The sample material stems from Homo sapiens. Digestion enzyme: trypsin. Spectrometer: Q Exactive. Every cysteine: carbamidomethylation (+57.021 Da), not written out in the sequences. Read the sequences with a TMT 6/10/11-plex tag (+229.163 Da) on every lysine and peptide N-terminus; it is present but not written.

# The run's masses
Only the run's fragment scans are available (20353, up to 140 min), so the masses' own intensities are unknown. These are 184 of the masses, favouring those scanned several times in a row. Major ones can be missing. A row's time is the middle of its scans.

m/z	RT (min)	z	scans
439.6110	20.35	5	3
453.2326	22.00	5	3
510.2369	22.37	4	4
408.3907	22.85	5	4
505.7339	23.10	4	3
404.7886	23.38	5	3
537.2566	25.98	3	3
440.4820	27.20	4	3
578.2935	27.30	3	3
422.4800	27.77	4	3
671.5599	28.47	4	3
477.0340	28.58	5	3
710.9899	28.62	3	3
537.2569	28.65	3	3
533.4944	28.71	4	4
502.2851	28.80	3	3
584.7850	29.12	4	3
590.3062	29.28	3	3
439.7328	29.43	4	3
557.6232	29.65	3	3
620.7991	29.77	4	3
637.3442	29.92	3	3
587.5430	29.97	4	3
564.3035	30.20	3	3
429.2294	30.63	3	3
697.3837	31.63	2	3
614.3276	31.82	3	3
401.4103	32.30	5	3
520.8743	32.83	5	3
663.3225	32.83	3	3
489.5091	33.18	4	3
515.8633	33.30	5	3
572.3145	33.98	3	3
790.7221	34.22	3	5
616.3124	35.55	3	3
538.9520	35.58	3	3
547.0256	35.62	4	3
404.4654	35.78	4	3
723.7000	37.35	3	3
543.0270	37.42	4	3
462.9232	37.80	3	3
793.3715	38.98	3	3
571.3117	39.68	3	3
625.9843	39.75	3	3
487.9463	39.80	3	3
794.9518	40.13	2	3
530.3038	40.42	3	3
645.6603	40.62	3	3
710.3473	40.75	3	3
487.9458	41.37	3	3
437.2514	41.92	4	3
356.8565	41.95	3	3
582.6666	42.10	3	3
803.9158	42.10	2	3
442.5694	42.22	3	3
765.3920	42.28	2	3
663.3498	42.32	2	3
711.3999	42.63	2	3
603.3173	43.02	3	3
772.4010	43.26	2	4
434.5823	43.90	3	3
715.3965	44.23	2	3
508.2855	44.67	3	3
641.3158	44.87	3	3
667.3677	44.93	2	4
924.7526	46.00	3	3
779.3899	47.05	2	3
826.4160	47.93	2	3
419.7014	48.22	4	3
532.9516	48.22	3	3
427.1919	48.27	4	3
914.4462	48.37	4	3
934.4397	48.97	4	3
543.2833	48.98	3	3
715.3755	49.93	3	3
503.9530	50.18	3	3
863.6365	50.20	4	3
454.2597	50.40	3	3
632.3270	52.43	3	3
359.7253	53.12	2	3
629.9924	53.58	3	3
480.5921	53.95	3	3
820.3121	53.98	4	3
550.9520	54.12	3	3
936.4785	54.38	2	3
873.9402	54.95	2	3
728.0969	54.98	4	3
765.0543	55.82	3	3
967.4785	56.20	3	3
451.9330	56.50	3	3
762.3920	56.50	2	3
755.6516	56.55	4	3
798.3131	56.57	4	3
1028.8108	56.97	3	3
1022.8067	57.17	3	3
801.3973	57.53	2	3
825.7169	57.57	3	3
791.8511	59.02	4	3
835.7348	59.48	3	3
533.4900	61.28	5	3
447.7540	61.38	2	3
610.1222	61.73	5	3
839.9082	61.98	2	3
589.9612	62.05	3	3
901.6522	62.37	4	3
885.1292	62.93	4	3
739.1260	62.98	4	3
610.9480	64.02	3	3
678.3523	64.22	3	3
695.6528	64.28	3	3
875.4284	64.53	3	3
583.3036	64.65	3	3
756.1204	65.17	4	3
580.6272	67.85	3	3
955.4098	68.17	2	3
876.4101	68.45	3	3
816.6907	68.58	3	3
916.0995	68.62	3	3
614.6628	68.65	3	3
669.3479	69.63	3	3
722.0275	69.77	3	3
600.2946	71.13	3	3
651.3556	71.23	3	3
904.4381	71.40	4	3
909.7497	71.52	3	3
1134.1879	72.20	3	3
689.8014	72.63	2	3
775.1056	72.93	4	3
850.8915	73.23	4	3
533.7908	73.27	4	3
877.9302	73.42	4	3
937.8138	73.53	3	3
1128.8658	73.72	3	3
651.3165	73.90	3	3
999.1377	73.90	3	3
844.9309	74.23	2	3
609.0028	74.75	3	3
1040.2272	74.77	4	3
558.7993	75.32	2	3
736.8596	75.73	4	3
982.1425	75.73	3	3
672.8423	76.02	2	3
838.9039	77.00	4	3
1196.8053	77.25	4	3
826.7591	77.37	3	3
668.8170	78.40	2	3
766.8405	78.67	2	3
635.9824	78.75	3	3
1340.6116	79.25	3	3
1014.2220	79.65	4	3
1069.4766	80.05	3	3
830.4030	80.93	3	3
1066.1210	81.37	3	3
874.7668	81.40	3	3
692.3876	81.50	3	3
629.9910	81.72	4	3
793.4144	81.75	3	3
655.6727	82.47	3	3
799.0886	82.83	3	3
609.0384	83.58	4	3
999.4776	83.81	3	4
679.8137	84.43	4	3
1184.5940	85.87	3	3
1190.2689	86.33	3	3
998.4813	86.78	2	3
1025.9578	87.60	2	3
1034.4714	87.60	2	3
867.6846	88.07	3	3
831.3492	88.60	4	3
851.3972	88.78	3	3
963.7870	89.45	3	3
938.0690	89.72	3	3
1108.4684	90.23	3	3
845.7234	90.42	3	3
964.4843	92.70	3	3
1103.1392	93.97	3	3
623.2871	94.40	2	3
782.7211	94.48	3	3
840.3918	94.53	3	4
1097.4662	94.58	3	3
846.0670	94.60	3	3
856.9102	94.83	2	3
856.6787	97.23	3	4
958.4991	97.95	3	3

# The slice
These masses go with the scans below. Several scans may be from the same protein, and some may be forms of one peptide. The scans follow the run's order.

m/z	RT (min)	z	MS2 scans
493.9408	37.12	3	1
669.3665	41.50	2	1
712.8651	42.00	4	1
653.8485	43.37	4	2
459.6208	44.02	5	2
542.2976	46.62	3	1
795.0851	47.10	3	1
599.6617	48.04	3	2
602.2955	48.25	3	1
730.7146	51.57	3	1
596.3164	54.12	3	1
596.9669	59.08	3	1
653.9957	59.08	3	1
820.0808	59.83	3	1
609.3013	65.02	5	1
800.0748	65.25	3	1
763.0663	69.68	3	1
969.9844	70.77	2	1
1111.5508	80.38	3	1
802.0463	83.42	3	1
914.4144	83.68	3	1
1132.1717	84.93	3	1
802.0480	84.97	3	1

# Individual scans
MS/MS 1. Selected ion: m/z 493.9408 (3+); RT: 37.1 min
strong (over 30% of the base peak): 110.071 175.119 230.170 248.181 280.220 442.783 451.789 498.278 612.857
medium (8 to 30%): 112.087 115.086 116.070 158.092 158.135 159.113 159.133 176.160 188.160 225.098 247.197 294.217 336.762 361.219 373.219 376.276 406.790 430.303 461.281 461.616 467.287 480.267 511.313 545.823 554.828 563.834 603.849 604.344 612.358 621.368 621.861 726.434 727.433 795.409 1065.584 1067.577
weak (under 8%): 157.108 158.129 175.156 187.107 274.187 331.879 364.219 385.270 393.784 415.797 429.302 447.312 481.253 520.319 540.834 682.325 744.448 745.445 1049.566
Peaks accounted for: {"imm. H": 110.071, "imm. R-NH3": 112.087, "y1-H2O": 157.108, "y1-NH3": 158.092, "y1": 175.119, "whole tag": 230.170, "y2": 274.187, "b1²⁺": 294.217, "y3": 361.219, "b3-H3PO4²⁺": 385.270, "b4-H3PO4²⁺": 442.783, "precursor-H3PO4³⁺": 461.281, "precursor-H3PO4³⁺ isotope": 461.616, "y4-H2O": 480.267, "y4-NH3": 481.253, "y4": 498.278, "b5-H3PO4²⁺": 511.313, "b6-H3PO4²⁺": 554.828, "y6-H3PO4": 682.325, "y7-H3PO4": 795.409}
Leading candidate: KLS[+79.9663]DHSVR (very strong, 99%)
Protein: Alsin (ALS2, Q96Q42)

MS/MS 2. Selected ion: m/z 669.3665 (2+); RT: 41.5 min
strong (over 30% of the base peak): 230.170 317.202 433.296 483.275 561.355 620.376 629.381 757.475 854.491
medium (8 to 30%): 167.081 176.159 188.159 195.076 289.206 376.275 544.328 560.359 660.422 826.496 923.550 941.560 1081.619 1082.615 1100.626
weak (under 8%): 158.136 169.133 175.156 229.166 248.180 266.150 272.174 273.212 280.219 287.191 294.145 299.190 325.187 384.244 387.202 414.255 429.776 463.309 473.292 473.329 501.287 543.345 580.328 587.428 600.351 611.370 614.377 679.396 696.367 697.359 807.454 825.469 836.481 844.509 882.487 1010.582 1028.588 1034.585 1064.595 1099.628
Peaks accounted for: {"whole tag": 230.170, "a1": 289.206, "b1": 317.202, "int(PVQ)": 325.187, "y1": 376.275, "b2": 414.255, "y2": 433.296, "b3-H3PO4": 483.275, "y3-H2O": 543.345, "y3-NH3": 544.328, "y3": 561.355, "b4-H3PO4": 580.328, "precursor-H3PO4²⁺": 620.376, "y4": 660.422, "b5-H3PO4": 679.396, "y5": 757.475, "b6-H3PO4": 807.454, "y6-H3PO4": 826.496, "y7-H3PO4": 923.550}
Leading candidate: SPS[+79.9663]PVQGK (strong, 95%)
Protein: E3 ubiquitin-protein ligase ZFP91 (ZFP91, Q96JP5)

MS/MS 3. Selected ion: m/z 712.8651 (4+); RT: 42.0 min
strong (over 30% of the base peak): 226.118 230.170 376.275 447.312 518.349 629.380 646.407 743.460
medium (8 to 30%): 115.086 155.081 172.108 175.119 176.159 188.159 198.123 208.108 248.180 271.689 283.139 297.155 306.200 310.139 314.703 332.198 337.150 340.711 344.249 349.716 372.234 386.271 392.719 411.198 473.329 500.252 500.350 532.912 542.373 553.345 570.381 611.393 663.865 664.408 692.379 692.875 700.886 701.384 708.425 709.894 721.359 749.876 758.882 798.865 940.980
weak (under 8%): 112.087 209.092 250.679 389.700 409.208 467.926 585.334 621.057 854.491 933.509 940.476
Peaks accounted for: {"imm. R-NH3": 112.087, "int(PG)": 155.081, "int(QP-CO)": 198.123, "int(QP)": 226.118, "whole tag": 230.170, "b2²⁺": 271.689, "int(PGQ)": 283.139, "int(PQA)": 297.155, "b3-H3PO4²⁺": 306.200, "int(PPD)": 310.139, "y5²⁺": 372.234, "y1": 376.275, "b1": 386.271, "b4-H3PO4²⁺": 389.700, "int(PPDV)": 409.208, "int(PGQQ)": 411.198, "y2": 447.312, "y3": 518.349, "b11³⁺": 532.912, "b2": 542.373, "b3-H3PO4": 611.393, "y4-NH3": 629.380, "y4": 646.407, "y5": 743.460, "b11-H3PO4²⁺": 749.876, "b11²⁺": 798.865, "y6-NH3": 854.491, "b15-H3PO4²⁺": 940.476, "b15-H3PO4²⁺ isotope": 940.980}
Leading candidate: RRS[+79.9663]S[+79.9663]PSARPPDVPGQQPQAAK (moderate, 80%) or RRS[+79.9663]SPS[+79.9663]ARPPDVPGQQPQAAK (very weak, 15%)
The site of the modification is ambiguous.
Protein: E3 ubiquitin-protein ligase ZFP91 (ZFP91, Q96JP5)

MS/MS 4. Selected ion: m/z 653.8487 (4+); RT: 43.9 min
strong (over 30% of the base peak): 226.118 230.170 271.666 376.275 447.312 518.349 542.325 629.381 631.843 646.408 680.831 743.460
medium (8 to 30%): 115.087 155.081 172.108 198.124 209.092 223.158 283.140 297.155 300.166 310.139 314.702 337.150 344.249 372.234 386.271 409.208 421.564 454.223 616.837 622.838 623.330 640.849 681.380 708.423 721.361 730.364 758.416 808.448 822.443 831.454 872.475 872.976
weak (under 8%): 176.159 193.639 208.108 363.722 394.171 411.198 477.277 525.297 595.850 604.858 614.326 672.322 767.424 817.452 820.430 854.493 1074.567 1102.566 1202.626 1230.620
Peaks accounted for: {"int(PG)": 155.081, "b1²⁺": 193.639, "int(QP-CO)": 198.124, "int(QP)": 226.118, "whole tag": 230.170, "b3-H3PO4²⁺": 271.666, "int(PGQ)": 283.140, "int(PQA)": 297.155, "int(PPD)": 310.139, "y5-NH3²⁺": 363.722, "y5²⁺": 372.234, "y1": 376.275, "b1": 386.271, "int(PPDV)": 409.208, "int(PGQQ)": 411.198, "y2": 447.312, "b10³⁺": 454.223, "b7-H3PO4²⁺": 477.277, "y3": 518.349, "b3-H3PO4": 542.325, "y4-NH3": 629.381, "b10-H3PO4²⁺": 631.843, "y4": 646.408, "b10-NH3²⁺": 672.322, "b10²⁺": 680.831, "b11-H3PO4²⁺": 681.380, "b11-H2O²⁺": 721.361, "b11²⁺": 730.364, "y5": 743.460, "b13-H3PO4²⁺": 758.416, "b14-H3PO4²⁺": 822.443, "y6-NH3": 854.493}
Leading candidate: RSS[+79.9663]PSARPPDVPGQQPQAAK (strong, 90%) or RS[+79.9663]SPSARPPDVPGQQPQAAK (very weak, 10%)
The site of the modification is ambiguous.
Protein: E3 ubiquitin-protein ligase ZFP91 (ZFP91, Q96JP5)

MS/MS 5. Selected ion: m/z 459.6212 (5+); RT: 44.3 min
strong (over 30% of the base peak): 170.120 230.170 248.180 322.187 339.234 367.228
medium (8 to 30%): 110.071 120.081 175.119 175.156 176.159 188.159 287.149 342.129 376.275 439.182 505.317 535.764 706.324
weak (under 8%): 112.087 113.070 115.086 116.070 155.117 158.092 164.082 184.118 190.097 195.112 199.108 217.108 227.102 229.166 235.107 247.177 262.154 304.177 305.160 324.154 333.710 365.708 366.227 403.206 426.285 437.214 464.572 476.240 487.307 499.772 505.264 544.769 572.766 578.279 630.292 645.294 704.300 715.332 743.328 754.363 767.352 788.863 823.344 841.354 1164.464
Peaks accounted for: {"imm. H": 110.071, "imm. R-NH3": 112.087, "y1-NH3": 158.092, "y1": 175.119, "b1²⁺": 184.118, "whole tag": 230.170, "a1": 339.234, "b1": 367.228, "y6²⁺": 439.182, "b7²⁺": 476.240}
Leading candidate: HPASEAEIQPQT[+79.9663]QVT[+79.9663]LR (weak, 60%) or HPAS[+79.9663]EAEIQPQT[+79.9663]QVTLR (very weak, 20%) or HPAS[+79.9663]EAEIQPQTQVT[+79.9663]LR (very weak, 10%)
The site of the modification is ambiguous.
Protein: Inactive tyrosine-protein kinase 7 (PTK7, Q13308)

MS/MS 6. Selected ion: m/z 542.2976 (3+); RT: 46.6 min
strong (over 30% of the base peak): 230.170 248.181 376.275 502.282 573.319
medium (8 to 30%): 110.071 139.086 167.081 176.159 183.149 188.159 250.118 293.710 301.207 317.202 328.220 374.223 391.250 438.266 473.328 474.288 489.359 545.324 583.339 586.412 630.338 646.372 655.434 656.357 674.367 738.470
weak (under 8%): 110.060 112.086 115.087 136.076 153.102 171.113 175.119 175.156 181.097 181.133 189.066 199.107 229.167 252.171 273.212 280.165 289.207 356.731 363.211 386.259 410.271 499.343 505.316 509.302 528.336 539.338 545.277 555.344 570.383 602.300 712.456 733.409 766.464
Peaks accounted for: {"int(TP-CO)": 171.113, "int(TP-H2O)": 181.097, "int(TP)": 199.107, "whole tag": 230.170, "a1": 289.207, "y3²⁺": 293.710, "b1": 317.202, "y4-H3PO4²⁺": 328.220, "b2": 374.223, "y1": 376.275, "a3": 474.288, "y2": 489.359, "b3": 502.282, "a4": 545.324, "b4": 573.319, "y3": 586.412, "a5": 646.372, "y4-H3PO4": 655.434, "b5-H2O": 656.357, "b5": 674.367}
Leading candidate: SGQATPTS[+79.9663]PIK (very strong, 98%)
Protein: Protein phosphatase 1 regulatory subunit 12A (PPP1R12A, O14974)

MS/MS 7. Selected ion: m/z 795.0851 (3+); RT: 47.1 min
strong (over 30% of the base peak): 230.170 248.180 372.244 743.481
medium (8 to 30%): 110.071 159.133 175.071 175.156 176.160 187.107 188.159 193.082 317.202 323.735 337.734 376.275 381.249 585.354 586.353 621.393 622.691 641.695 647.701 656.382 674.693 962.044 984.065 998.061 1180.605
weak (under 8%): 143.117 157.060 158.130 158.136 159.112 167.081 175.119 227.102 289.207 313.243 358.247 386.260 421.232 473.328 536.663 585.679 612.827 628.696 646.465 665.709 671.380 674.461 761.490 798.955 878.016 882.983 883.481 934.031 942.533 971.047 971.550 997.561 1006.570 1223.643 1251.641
Peaks accounted for: {"y2-H3PO4": 175.071, "whole tag": 230.170, "a1": 289.207, "b1": 317.202, "b2²⁺": 337.734, "b3-H2O²⁺": 372.244, "b3²⁺": 381.249, "a2": 646.465, "b2": 674.461, "b3-H2O": 743.481, "b3": 761.490, "b10²⁺": 878.016, "b11-NH3²⁺": 934.031, "b11²⁺": 942.533, "b12-H2O²⁺": 962.044, "b12²⁺": 971.047, "b12²⁺ isotope": 971.550, "b13-H2O²⁺": 997.561, "b13-NH3²⁺": 998.061, "b13²⁺": 1006.570}
Leading candidate: SKSPPKSPEEEGAVS[+79.9663]S (weak, 45%) or SKSPPKS[+79.9663]PEEEGAVSS (very weak, 30%) or SKS[+79.9663]PPKSPEEEGAVSS (very weak, 20%)
The site of the modification is ambiguous.
Protein: Serine/arginine-rich splicing factor 2 (SRSF2, Q01130)

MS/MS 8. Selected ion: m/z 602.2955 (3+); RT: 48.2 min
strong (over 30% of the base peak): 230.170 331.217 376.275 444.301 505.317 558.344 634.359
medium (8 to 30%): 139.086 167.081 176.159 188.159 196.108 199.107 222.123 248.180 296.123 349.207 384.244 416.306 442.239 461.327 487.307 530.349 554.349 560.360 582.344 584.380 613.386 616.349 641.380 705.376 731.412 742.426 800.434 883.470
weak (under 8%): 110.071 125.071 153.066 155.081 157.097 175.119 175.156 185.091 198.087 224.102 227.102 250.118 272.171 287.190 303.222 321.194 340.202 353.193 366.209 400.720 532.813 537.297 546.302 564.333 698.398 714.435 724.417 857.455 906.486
Peaks accounted for: {"int(PE-CO)": 199.107, "int(PE)": 227.102, "whole tag": 230.170, "a1": 303.222, "b1": 331.217, "y4²⁺": 366.209, "y1": 376.275, "y5-H3PO4²⁺": 400.720, "a2": 416.306, "b2": 444.301, "y2-H2O": 487.307, "y2": 505.317, "a3": 530.349, "b3": 558.344, "y3-H2O": 616.349, "y3": 634.359, "b4-CH4SO": 641.380, "b4": 705.376, "y4": 731.412, "b5-CH4SO": 742.426, "y5-H3PO4": 800.434}
Leading candidate: TLNM[+15.9949]TTS[+79.9663]PEEK (strong, 90%)
Protein: GMP synthase [glutamine-hydrolyzing] (GMPS, P49915)

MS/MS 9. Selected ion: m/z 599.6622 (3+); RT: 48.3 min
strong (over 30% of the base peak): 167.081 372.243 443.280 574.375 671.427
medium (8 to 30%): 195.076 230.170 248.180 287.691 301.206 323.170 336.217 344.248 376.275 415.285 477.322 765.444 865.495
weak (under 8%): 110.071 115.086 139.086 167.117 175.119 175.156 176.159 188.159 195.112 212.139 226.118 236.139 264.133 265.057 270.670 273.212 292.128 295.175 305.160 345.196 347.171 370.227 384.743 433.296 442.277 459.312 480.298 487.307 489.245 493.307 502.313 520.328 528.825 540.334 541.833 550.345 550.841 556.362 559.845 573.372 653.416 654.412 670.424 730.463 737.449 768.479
Peaks accounted for: {"int(PP-CO)": 167.117, "int(PP)": 195.112, "int(PQ)": 226.118, "whole tag": 230.170, "int(PS[+79.9663])": 265.057, "a1": 273.212, "y3²⁺": 287.691, "b1": 301.206, "int(PPQ)": 323.170, "y4²⁺": 336.217, "a2": 344.248, "b2": 372.243, "y1": 376.275, "y5²⁺": 384.743, "a3": 415.285, "b3": 443.280, "y2-H2O": 459.312, "y2": 477.322, "b4": 540.334, "y3-H2O": 556.362, "y3": 574.375, "y4-H2O": 653.416, "y4": 671.427, "a6": 737.449, "b6": 765.444, "y5": 768.479}
Leading candidate: AAAPPQPS[+79.9663]PPPTK (very strong, 99%)
Protein: Transcription initiation factor TFIID subunit 6 (TAF6, P49848)

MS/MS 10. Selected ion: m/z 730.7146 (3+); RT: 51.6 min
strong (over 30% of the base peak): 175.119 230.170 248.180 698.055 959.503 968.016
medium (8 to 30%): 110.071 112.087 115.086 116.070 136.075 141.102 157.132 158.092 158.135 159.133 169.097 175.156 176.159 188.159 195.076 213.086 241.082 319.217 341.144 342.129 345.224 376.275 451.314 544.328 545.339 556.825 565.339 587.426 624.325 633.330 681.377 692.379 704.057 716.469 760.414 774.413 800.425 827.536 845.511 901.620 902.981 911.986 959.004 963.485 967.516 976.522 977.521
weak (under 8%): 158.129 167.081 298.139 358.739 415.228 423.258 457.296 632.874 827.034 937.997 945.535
Peaks accounted for: {"imm. R-NH3": 112.087, "imm. Y": 136.075, "y1-NH3": 158.092, "y1": 175.119, "whole tag": 230.170, "y3": 345.224, "b2²⁺": 358.739, "y4-NH3": 415.228, "b3²⁺": 423.258, "y5": 545.339, "b5-NH3²⁺": 556.825, "b5²⁺": 565.339, "b1": 587.426, "y11-H3PO4²⁺": 624.325, "b7-H3PO4²⁺": 681.377, "precursor-H3PO4³⁺": 698.055, "b2": 716.469, "b9-H3PO4²⁺": 774.413, "y8-H3PO4": 800.425, "b3": 845.511, "b12-H3PO4²⁺": 902.981, "y9-H3PO4": 963.485}
Leading candidate: KEEQRYS[+79.9663]GELSGIR (very strong, 99%)
Protein: Something about silencing protein 10 (UTP3, Q9NQZ2)

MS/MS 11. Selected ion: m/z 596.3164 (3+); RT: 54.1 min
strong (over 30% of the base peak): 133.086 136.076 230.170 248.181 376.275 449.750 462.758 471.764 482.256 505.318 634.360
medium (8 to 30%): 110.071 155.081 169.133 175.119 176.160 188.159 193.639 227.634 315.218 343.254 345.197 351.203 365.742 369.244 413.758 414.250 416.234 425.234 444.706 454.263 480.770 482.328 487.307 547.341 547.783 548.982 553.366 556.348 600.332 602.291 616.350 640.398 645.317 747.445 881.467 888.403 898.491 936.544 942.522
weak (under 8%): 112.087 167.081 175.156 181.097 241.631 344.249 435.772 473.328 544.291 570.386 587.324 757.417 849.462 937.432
Peaks accounted for: {"imm. R-NH3": 112.087, "b1²⁺": 193.639, "whole tag": 230.170, "y1": 376.275, "b6-H3PO4²⁺": 414.250, "b7-H3PO4²⁺": 471.764, "b2-NH3": 482.328, "y2-H2O": 487.307, "y2": 505.318, "b3-NH3": 553.366, "y3-H2O": 616.350, "y3": 634.360, "b4-NH3": 640.398, "y4": 747.445, "b7-H3PO4": 942.522}
Leading candidate: RLASTS[+79.9663]DIEEK (weak, 45%) or RLAST[+79.9663]SDIEEK (very weak, 30%) or RLAS[+79.9663]TSDIEEK (very weak, 20%)
The site of the modification is ambiguous.
Protein: Protein phosphatase 1 regulatory subunit 12A (PPP1R12A, O14974)

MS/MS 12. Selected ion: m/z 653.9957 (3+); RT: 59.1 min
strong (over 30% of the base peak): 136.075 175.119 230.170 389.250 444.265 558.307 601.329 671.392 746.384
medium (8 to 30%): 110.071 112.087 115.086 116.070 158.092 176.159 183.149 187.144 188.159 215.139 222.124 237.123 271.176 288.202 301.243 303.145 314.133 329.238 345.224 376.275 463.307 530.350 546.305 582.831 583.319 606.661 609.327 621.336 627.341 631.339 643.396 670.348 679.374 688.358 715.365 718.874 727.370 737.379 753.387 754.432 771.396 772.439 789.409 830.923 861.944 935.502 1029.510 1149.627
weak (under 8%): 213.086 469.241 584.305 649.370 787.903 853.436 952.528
Peaks accounted for: {"imm. R-NH3": 112.087, "imm. Y": 136.075, "y1-NH3": 158.092, "y1": 175.119, "int(LT-CO)": 187.144, "int(PD)": 213.086, "int(LT)": 215.139, "whole tag": 230.170, "y2-NH3": 271.176, "y2": 288.202, "a1": 301.243, "int(PDT)": 314.133, "b1": 329.238, "y3": 389.250, "b2": 444.265, "b7²⁺": 546.305, "b3": 558.307, "y5-H2O": 583.319, "y5-NH3": 584.305, "y5": 601.329, "precursor-H3PO4³⁺": 621.336, "b9-H3PO4²⁺": 631.339, "a4": 643.396, "y6-H3PO4": 670.348, "b4": 671.392, "b11-H3PO4²⁺": 737.379, "b5-H2O": 754.432, "y7-H3PO4": 771.396, "b5": 772.439, "b12-H3PO4²⁺": 787.903, "b6": 935.502}
Leading candidate: VDNLTYRTS[+79.9663]PDTLR (moderate, 80%) or VDNLTYRT[+79.9663]SPDTLR (very weak, 15%)
The site of the modification is ambiguous.
Protein: Serine/arginine-rich splicing factor 2 (SRSF2, Q01130)

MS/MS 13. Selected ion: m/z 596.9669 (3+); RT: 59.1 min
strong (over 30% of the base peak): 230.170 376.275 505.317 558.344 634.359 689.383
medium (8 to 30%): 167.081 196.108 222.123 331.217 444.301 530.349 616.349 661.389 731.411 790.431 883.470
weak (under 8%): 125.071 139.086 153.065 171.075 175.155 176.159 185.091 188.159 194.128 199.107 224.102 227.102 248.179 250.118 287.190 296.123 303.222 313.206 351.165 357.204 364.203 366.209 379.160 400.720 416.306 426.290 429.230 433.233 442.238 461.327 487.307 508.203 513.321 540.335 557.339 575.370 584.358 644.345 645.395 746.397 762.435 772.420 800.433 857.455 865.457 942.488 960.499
Against scan 8, the neutral mass is about 15.99 Da lighter. The peaks in common include scan 8's b1, b2, b3, y1, y2, y3, y4 and y4²⁺. Shifted by that mass: that scan's b4 to 689.383.
Peaks accounted for: {"int(PE-CO)": 199.107, "int(PE)": 227.102, "whole tag": 230.170, "a1": 303.222, "b1": 331.217, "y4-H2O²⁺": 357.204, "y4²⁺": 366.209, "y1": 376.275, "y5-H3PO4²⁺": 400.720, "a2": 416.306, "b2-H2O": 426.290, "b2": 444.301, "y2-H2O": 487.307, "y2": 505.317, "a3": 530.349, "b3-H2O": 540.335, "b3": 558.344, "y3-H2O": 616.349, "y3": 634.359, "a4": 661.389, "b4": 689.383, "y4": 731.411, "a5": 762.435, "b5-H2O": 772.420, "b5": 790.431, "y5-H3PO4": 800.433, "b7-H3PO4": 960.499}
Leading candidate: TLNMTTS[+79.9663]PEEK (strong, 95%)
Protein: GMP synthase [glutamine-hydrolyzing] (GMPS, P49915)

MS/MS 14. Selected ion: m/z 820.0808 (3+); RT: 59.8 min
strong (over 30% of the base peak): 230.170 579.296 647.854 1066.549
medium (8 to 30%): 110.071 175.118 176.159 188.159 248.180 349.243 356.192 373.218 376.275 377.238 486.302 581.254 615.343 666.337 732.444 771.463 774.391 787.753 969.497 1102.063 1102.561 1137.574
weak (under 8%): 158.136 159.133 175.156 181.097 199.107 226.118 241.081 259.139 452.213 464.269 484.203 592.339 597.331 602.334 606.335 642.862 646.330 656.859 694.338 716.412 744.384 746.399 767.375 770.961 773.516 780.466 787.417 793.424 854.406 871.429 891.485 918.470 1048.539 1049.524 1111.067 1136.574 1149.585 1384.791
Peaks accounted for: {"y1": 175.118, "int(PT-H2O)": 181.097, "int(PT)": 199.107, "int(PQ)": 226.118, "whole tag": 230.170, "y2-NH3": 259.139, "a1": 349.243, "y3-NH3": 356.192, "y3": 373.218, "b1": 377.238, "int(PPQE)": 452.213, "b2": 464.269, "int(PQEE)": 484.203, "y4": 486.302, "b3": 579.296, "int(PPQEE)": 581.254, "y5-H2O": 597.331, "b7²⁺": 606.335, "y5": 615.343, "b8-H3PO4²⁺": 647.854, "int(PPQEEL)": 694.338, "y6": 744.384, "b5": 767.375, "precursor-H3PO4³⁺": 787.417, "precursor-H3PO4³⁺ isotope": 787.753, "b6": 854.406, "y14-H3PO4²⁺": 891.485, "y8": 969.497, "y9-H2O": 1048.539, "y9-NH3": 1049.524, "y9": 1066.549, "y10-H3PO4": 1149.585}
Leading candidate: FSDSTSKT[+79.9663]PPQEELPTR (very strong, 99%)
Protein: DNA endonuclease RBBP8 (RBBP8, Q99708)

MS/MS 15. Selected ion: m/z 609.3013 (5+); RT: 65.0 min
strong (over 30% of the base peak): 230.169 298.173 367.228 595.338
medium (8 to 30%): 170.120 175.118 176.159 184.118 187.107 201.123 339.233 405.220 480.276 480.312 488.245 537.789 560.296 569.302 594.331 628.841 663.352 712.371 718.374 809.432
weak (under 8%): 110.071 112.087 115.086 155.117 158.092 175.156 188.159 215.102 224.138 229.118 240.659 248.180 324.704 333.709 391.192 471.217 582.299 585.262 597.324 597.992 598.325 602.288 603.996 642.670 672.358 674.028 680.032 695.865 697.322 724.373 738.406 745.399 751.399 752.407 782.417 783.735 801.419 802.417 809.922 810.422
Peaks accounted for: {"imm. H": 110.071, "imm. R-NH3": 112.087, "y1-NH3": 158.092, "y1": 175.118, "b1²⁺": 184.118, "int(DV-CO)": 187.107, "int(LS)": 201.123, "int(DV)": 215.102, "int(LD)": 229.118, "whole tag": 230.169, "b2²⁺": 240.659, "b3²⁺": 298.173, "a1": 339.233, "b1": 367.228, "y3": 391.192, "b5²⁺": 405.220, "y4-NH3": 471.217, "y6²⁺": 480.276, "b2": 480.312, "y4": 488.245, "y7²⁺": 537.789, "y5-NH3": 585.262, "y8²⁺": 594.331, "b3": 595.338, "b8²⁺": 597.324, "y5": 602.288, "y9-H3PO4²⁺": 628.841, "y10-H3PO4²⁺": 672.358, "b10-H3PO4²⁺": 695.865, "b11-H3PO4²⁺": 752.407, "b5": 809.432}
Leading candidate: HLDVDLDRQS[+79.9663]LSS[+79.9663]IDKNPSER (strong, 85%) or HLDVDLDRQS[+79.9663]LS[+79.9663]SIDKNPSER (very weak, 10%)
The site of the modification is ambiguous.
Protein: Brefeldin A-inhibited guanine nucleotide-exchange protein 2 (ARFGEF2, Q9Y6D5)

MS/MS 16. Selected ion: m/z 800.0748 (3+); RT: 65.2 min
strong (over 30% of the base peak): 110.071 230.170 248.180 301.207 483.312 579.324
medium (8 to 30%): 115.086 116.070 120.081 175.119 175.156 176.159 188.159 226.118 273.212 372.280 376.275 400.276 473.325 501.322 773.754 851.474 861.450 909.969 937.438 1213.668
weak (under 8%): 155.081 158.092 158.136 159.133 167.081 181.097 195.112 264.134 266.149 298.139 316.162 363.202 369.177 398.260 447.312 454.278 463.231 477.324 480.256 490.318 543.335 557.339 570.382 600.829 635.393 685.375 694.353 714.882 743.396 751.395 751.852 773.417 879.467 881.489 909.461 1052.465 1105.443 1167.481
Peaks accounted for: {"imm. F": 120.081, "y1-NH3": 158.092, "y1": 175.119, "whole tag": 230.170, "a1": 273.212, "b1": 301.207, "y3-NH3": 316.162, "a2": 372.280, "b2": 400.276, "y4-NH3": 463.231, "y4": 480.256, "b3-H3PO4": 483.312, "y5": 579.324, "y6": 694.353, "b12-H3PO4²⁺": 861.450, "int(PPVKDD)": 881.489, "y14²⁺": 909.461, "y14²⁺ isotope": 909.969, "y8": 937.438, "y9": 1052.465, "y10": 1167.481}
Leading candidate: AVT[+79.9663]PPVKDDNEDVFSAR (very strong, 99%)
Protein: Centrosome-associated protein 350 (CEP350, Q5VT06)

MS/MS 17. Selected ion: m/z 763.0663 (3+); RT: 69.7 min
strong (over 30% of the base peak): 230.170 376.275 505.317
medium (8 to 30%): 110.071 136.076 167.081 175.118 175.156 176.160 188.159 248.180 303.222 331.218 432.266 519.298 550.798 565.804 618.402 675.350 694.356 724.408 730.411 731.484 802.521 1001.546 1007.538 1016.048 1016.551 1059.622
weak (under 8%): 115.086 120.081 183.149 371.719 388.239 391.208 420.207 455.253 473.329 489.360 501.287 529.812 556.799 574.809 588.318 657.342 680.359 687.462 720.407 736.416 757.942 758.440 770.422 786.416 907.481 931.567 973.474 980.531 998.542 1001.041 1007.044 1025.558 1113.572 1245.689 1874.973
Peaks accounted for: {"whole tag": 230.170, "a1": 303.222, "b1": 331.218, "y1": 376.275, "b2": 432.266, "b3-H2O": 501.287, "y2": 505.317, "b3": 519.298, "b9-H3PO4²⁺": 565.804, "b4-H2O": 588.318, "y3": 618.402, "b5-H3PO4": 675.350, "b11-H3PO4²⁺": 694.356, "precursor-H3PO4³⁺": 730.411, "y4": 731.484, "y11²⁺": 757.942, "y11²⁺ isotope": 758.440, "b13-H3PO4²⁺": 786.416, "y5": 802.521, "b15-H3PO4²⁺": 907.481, "y6": 931.567, "y7": 1059.622, "y9": 1245.689}
Leading candidate: TTSSS[+79.9663]LRADQEALLEK (weak, 55%) or TTSS[+79.9663]SLRADQEALLEK (weak, 40%)
The site of the modification is ambiguous.
Protein: Equilibrative nucleoside transporter 3 (SLC29A3, Q9BZD2)

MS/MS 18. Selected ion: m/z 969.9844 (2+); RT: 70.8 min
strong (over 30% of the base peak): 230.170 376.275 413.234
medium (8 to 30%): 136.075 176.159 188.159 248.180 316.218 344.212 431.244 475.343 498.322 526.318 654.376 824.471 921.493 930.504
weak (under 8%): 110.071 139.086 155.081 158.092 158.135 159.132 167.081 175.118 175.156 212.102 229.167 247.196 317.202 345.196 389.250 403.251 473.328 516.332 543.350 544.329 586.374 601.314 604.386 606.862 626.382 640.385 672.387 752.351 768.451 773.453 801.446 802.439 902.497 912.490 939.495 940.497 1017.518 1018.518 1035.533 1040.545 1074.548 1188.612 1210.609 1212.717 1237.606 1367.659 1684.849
Peaks accounted for: {"imm. Y": 136.075, "whole tag": 230.170, "a1": 316.218, "b1": 344.212, "y1": 376.275, "b2-H3PO4": 413.234, "y2": 475.343, "b3-H3PO4": 526.318, "y3-H2O": 586.374, "y3": 604.386, "b4-H3PO4": 654.376, "b4": 752.351, "b5-H3PO4": 801.446, "y5": 824.471, "b6-H3PO4": 902.497, "y6-H2O": 921.493, "y6": 939.495, "b7-H3PO4": 1017.518, "b7-H3PO4 isotope": 1018.518, "y7": 1040.545, "b8-H3PO4": 1074.548, "b9-H3PO4": 1237.606}
Leading candidate: NS[+79.9663]IQFTDGYEVK (strong, 95%)
Protein: Ribosomal protein S6 kinase alpha-3 (RPS6KA3, P51812)

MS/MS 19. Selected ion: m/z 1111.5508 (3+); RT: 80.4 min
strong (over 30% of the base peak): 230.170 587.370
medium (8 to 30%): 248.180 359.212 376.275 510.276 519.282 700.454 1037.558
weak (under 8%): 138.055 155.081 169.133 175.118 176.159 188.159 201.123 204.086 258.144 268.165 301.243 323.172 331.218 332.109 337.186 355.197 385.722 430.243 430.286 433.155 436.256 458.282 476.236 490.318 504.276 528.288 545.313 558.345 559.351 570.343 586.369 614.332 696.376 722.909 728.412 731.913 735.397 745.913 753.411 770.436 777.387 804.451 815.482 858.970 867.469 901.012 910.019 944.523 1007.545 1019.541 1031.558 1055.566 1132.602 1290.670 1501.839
Peaks accounted for: {"int(PG)": 155.081, "int(LS)": 201.123, "whole tag": 230.170, "int(GLS)": 258.144, "int(PGL)": 268.165, "a1": 331.218, "int(SED)": 332.109, "int(PGLS)": 355.197, "b1": 359.212, "y1": 376.275, "b5-H3PO4²⁺": 385.722, "a2": 430.286, "int(TSED)": 433.155, "b2": 458.282, "y2": 490.318, "b8-H3PO4²⁺": 528.288, "b3": 545.313, "y3-NH3": 570.343, "y3": 587.370, "b4-H3PO4": 614.332, "y4": 700.454, "b5-H3PO4": 770.436, "b14-H3PO4²⁺": 804.451, "y5": 815.482, "y6": 944.523, "y7": 1031.558, "b8-H3PO4": 1055.566, "y8": 1132.602, "y10": 1290.670}
Leading candidate: EVSS[+79.9663]RPSTPGLSVVS[+79.9663]GISATSEDIPNK (weak, 60%) or EVSSRPST[+79.9663]PGLSVVS[+79.9663]GISATSEDIPNK (very weak, 15%) or EVSS[+79.9663]RPSTPGLS[+79.9663]VVSGISATSEDIPNK (very weak, 5%) or EVSS[+79.9663]RPSTPGLSVVSGIS[+79.9663]ATSEDIPNK (very weak, 5%)
The site of the modification is ambiguous.
Protein: GTPase-activating protein and VPS9 domain-containing protein 1 (GAPVD1, Q14C86)

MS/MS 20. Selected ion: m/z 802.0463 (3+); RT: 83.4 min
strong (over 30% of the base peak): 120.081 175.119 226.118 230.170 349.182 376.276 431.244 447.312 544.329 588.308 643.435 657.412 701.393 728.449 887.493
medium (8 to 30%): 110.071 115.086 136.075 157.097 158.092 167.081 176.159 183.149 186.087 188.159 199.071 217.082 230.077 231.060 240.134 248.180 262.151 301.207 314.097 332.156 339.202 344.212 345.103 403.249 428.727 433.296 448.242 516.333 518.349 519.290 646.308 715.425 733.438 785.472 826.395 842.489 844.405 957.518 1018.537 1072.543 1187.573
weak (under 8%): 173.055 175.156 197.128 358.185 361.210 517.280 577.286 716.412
Peaks accounted for: {"y1-NH3": 158.092, "int(GD)": 173.055, "y1": 175.119, "int(AGG)": 186.087, "int(DT-H2O)": 199.071, "int(DT)": 217.082, "int(GGD)": 230.077, "whole tag": 230.170, "int(DD)": 231.060, "y2": 262.151, "y3-NH3": 332.156, "b1": 344.212, "int(GGDD)": 345.103, "y3": 349.182, "a2": 403.249, "b2": 431.244, "a3": 516.333, "y5": 519.290, "b3": 544.329, "y6-H3PO4": 588.308, "b4": 657.412, "y7-H3PO4": 701.393, "b5": 728.449, "b6": 785.472, "b7": 842.489, "y9-H3PO4": 887.493, "b8": 957.518, "y10-H3PO4": 1018.537, "b9": 1072.543, "b10": 1187.573}
Leading candidate: NSLLAGGDDDTMSVIS[+79.9663]GISSR (very strong, 99%)
Protein: Cohesin subunit SA-2 (STAG2, Q8N3U4)

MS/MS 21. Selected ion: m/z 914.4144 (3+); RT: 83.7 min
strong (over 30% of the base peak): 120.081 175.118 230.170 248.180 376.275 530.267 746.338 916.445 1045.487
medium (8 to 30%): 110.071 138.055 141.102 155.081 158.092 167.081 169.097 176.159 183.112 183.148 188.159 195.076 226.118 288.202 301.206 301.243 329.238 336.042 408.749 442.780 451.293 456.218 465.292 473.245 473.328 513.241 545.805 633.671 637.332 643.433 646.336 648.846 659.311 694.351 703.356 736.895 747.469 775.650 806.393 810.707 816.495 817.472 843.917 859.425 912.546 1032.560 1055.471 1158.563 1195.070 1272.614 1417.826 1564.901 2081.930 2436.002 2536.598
Peaks accounted for: {"imm. F": 120.081, "y1-NH3": 158.092, "y1": 175.118, "whole tag": 230.170, "b5-H3PO4²⁺": 408.749, "y4-NH3": 456.218, "b6-H3PO4²⁺": 465.292, "y4": 473.245, "y5-NH3": 513.241, "y5": 530.267, "y6": 659.311, "y7": 746.338, "b4": 747.469, "b5-H3PO4": 816.495, "y8": 859.425, "y9": 916.445, "y10": 1045.487, "y11": 1158.563, "y12": 1272.614}
Leading candidate: TLRFS[+79.9663]LCS[+79.9663]DNLEGISEGPSNR (strong, 95%)
Protein: GTPase-activating protein and VPS9 domain-containing protein 1 (GAPVD1, Q14C86)

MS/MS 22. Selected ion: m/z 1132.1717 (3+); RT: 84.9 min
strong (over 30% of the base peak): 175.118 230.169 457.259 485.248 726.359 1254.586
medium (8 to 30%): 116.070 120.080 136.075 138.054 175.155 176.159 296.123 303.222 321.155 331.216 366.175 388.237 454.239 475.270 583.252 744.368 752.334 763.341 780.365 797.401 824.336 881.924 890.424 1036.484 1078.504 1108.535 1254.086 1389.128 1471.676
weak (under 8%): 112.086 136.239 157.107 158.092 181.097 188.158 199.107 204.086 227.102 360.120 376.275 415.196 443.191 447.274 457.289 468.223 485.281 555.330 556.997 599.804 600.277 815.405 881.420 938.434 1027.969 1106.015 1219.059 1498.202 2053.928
Peaks accounted for: {"imm. R-NH3": 112.086, "imm. F": 120.080, "imm. Y": 136.075, "y1-H2O": 157.107, "y1-NH3": 158.092, "y1": 175.118, "int(PE-CO)": 199.107, "int(PE)": 227.102, "whole tag": 230.169, "a1": 303.222, "y2-NH3": 321.155, "b1": 331.216, "int(PM[+15.9949]D)": 360.120, "b2": 388.237, "int(APER)": 454.239, "b3-H3PO4": 457.259, "y3-NH3": 468.223, "y3": 485.248, "y4-NH3": 583.252, "y4": 600.277, "b6-H3PO4": 726.359, "y6-CH4SO": 780.365, "b7-H3PO4": 797.401, "b6": 824.336, "b15-H3PO4²⁺": 881.420, "b15-H3PO4²⁺ isotope": 881.924, "y8-CH4SO": 938.434, "y10-CH4SO": 1108.535, "b12": 1471.676, "y18-CH4SO": 2053.928}
Leading candidate: TGS[+79.9663]PGDAPERPPLCDFSEGLSAPM[+15.9949]DFYR (weak, 60%) or TGSPGDAPERPPLCDFSEGLS[+79.9663]APM[+15.9949]DFYR (very weak, 15%) or TGSPGDAPERPPLCDFS[+79.9663]EGLSAPM[+15.9949]DFYR (very weak, 15%)
The site of the modification is ambiguous.
Protein: Pleckstrin homology domain-containing family M member 2 (PLEKHM2, Q8IWE5)

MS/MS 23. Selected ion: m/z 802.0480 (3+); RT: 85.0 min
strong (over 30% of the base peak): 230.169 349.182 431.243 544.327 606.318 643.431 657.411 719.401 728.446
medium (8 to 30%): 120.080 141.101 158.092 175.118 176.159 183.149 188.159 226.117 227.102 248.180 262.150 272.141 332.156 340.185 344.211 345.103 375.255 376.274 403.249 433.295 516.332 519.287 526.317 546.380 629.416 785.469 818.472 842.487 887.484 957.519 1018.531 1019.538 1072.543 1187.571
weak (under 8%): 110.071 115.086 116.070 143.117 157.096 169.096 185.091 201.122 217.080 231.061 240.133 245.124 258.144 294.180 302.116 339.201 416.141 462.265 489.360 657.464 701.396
The same precursor as scan 20, but 2 min later. A modification may sit on another residue here, which would move the fragments between the two sites. Shared peaks include scan 20's b7, b8, b9, b10, y1, y2, y3 and y5.
Peaks accounted for: {"y1-NH3": 158.092, "y1": 175.118, "int(SL)": 201.122, "int(DT)": 217.080, "whole tag": 230.169, "int(DD)": 231.061, "int(ISG-H2O)": 240.133, "y2-NH3": 245.124, "int(ISG)": 258.144, "y2": 262.150, "y3-NH3": 332.156, "b1": 344.211, "int(GGDD)": 345.103, "y3": 349.182, "a2": 403.249, "b2": 431.243, "y4": 462.265, "a3": 516.332, "y5": 519.287, "b3-H2O": 526.317, "b3": 544.327, "y6": 606.318, "a4": 629.416, "b4": 657.411, "y7-H2O": 701.396, "y7": 719.401, "b5": 728.446, "b6": 785.469, "y8": 818.472, "b7": 842.487, "y9-H3PO4": 887.484, "b8": 957.519, "y10-H3PO4": 1018.531, "y10-H3PO4 isotope": 1019.538, "b9": 1072.543, "b10": 1187.571}
Leading candidate: NSLLAGGDDDTMS[+79.9663]VISGISSR (very strong, 98%)
Protein: Cohesin subunit SA-2 (STAG2, Q8N3U4)

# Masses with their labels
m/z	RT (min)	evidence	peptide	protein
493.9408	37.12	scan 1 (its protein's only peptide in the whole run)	KLS[+79.9663]DHSVR	ALS2 (rests on one peptide)
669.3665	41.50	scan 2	SPS[+79.9663]PVQGK	ZFP91
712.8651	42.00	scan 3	RRS[+79.9663]S[+79.9663]PSARPPDVPGQQPQAAK (site uncertain)	ZFP91
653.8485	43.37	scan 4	RSS[+79.9663]PSARPPDVPGQQPQAAK (site uncertain)	ZFP91
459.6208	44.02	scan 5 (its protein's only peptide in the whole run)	HPASEAEIQPQT[+79.9663]QVT[+79.9663]LR (site uncertain)	PTK7 (rests on one peptide)
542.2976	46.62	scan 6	SGQATPTS[+79.9663]PIK	PPP1R12A
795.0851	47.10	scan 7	SKSPPKSPEEEGAVS[+79.9663]S (site uncertain)	SRSF2
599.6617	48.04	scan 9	AAAPPQPS[+79.9663]PPPTK	TAF6
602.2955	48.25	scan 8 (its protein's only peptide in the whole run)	TLNM[+15.9949]TTS[+79.9663]PEEK	GMPS (rests on one peptide)
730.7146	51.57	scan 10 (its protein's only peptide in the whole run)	KEEQRYS[+79.9663]GELSGIR	UTP3 (rests on one peptide)
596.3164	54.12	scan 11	RLASTS[+79.9663]DIEEK (site uncertain)	PPP1R12A
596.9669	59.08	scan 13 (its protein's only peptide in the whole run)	TLNMTTS[+79.9663]PEEK	GMPS (rests on one peptide)
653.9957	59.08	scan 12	VDNLTYRTS[+79.9663]PDTLR (site uncertain)	SRSF2
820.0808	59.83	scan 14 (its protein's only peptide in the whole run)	FSDSTSKT[+79.9663]PPQEELPTR	RBBP8 (rests on one peptide)
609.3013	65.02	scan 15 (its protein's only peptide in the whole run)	HLDVDLDRQS[+79.9663]LSS[+79.9663]IDKNPSER (site uncertain)	ARFGEF2 (rests on one peptide)
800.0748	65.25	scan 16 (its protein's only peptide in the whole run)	AVT[+79.9663]PPVKDDNEDVFSAR	CEP350 (rests on one peptide)
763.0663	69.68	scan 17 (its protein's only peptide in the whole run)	TTSSS[+79.9663]LRADQEALLEK (site uncertain)	SLC29A3 (rests on one peptide)
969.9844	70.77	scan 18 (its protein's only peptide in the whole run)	NS[+79.9663]IQFTDGYEVK	RPS6KA3 (rests on one peptide)
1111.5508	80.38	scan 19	EVSS[+79.9663]RPSTPGLSVVS[+79.9663]GISATSEDIPNK (site uncertain)	GAPVD1
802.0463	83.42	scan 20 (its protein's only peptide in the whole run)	NSLLAGGDDDTMSVIS[+79.9663]GISSR	STAG2 (rests on one peptide)
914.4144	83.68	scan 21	TLRFS[+79.9663]LCS[+79.9663]DNLEGISEGPSNR	GAPVD1
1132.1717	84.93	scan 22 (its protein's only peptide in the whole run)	TGS[+79.9663]PGDAPERPPLCDFSEGLSAPM[+15.9949]DFYR (site uncertain)	PLEKHM2 (rests on one peptide)
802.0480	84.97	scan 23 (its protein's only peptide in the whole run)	NSLLAGGDDDTMS[+79.9663]VISGISSR	STAG2 (rests on one peptide)

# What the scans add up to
- Scans 2, 3 and 4: 3 peptides of E3 ubiquitin-protein ligase ZFP91 (ZFP91, Q96JP5). These scans cover residues 80-108 of its 570 residues.
- Scans 6 and 11: 2 peptides of Protein phosphatase 1 regulatory subunit 12A (PPP1R12A, O14974). These scans cover residues 402-412 and 504-514 of its 1030 residues.
- Scans 7 and 12: 2 peptides of Serine/arginine-rich splicing factor 2 (SRSF2, Q01130). These scans cover residues 18-31 and 206-221 of its 221 residues.
- Scans 19 and 21: 2 peptides of GTPase-activating protein and VPS9 domain-containing protein 1 (GAPVD1, Q14C86). These scans cover residues 562-582 and 755-781 of its 1478 residues.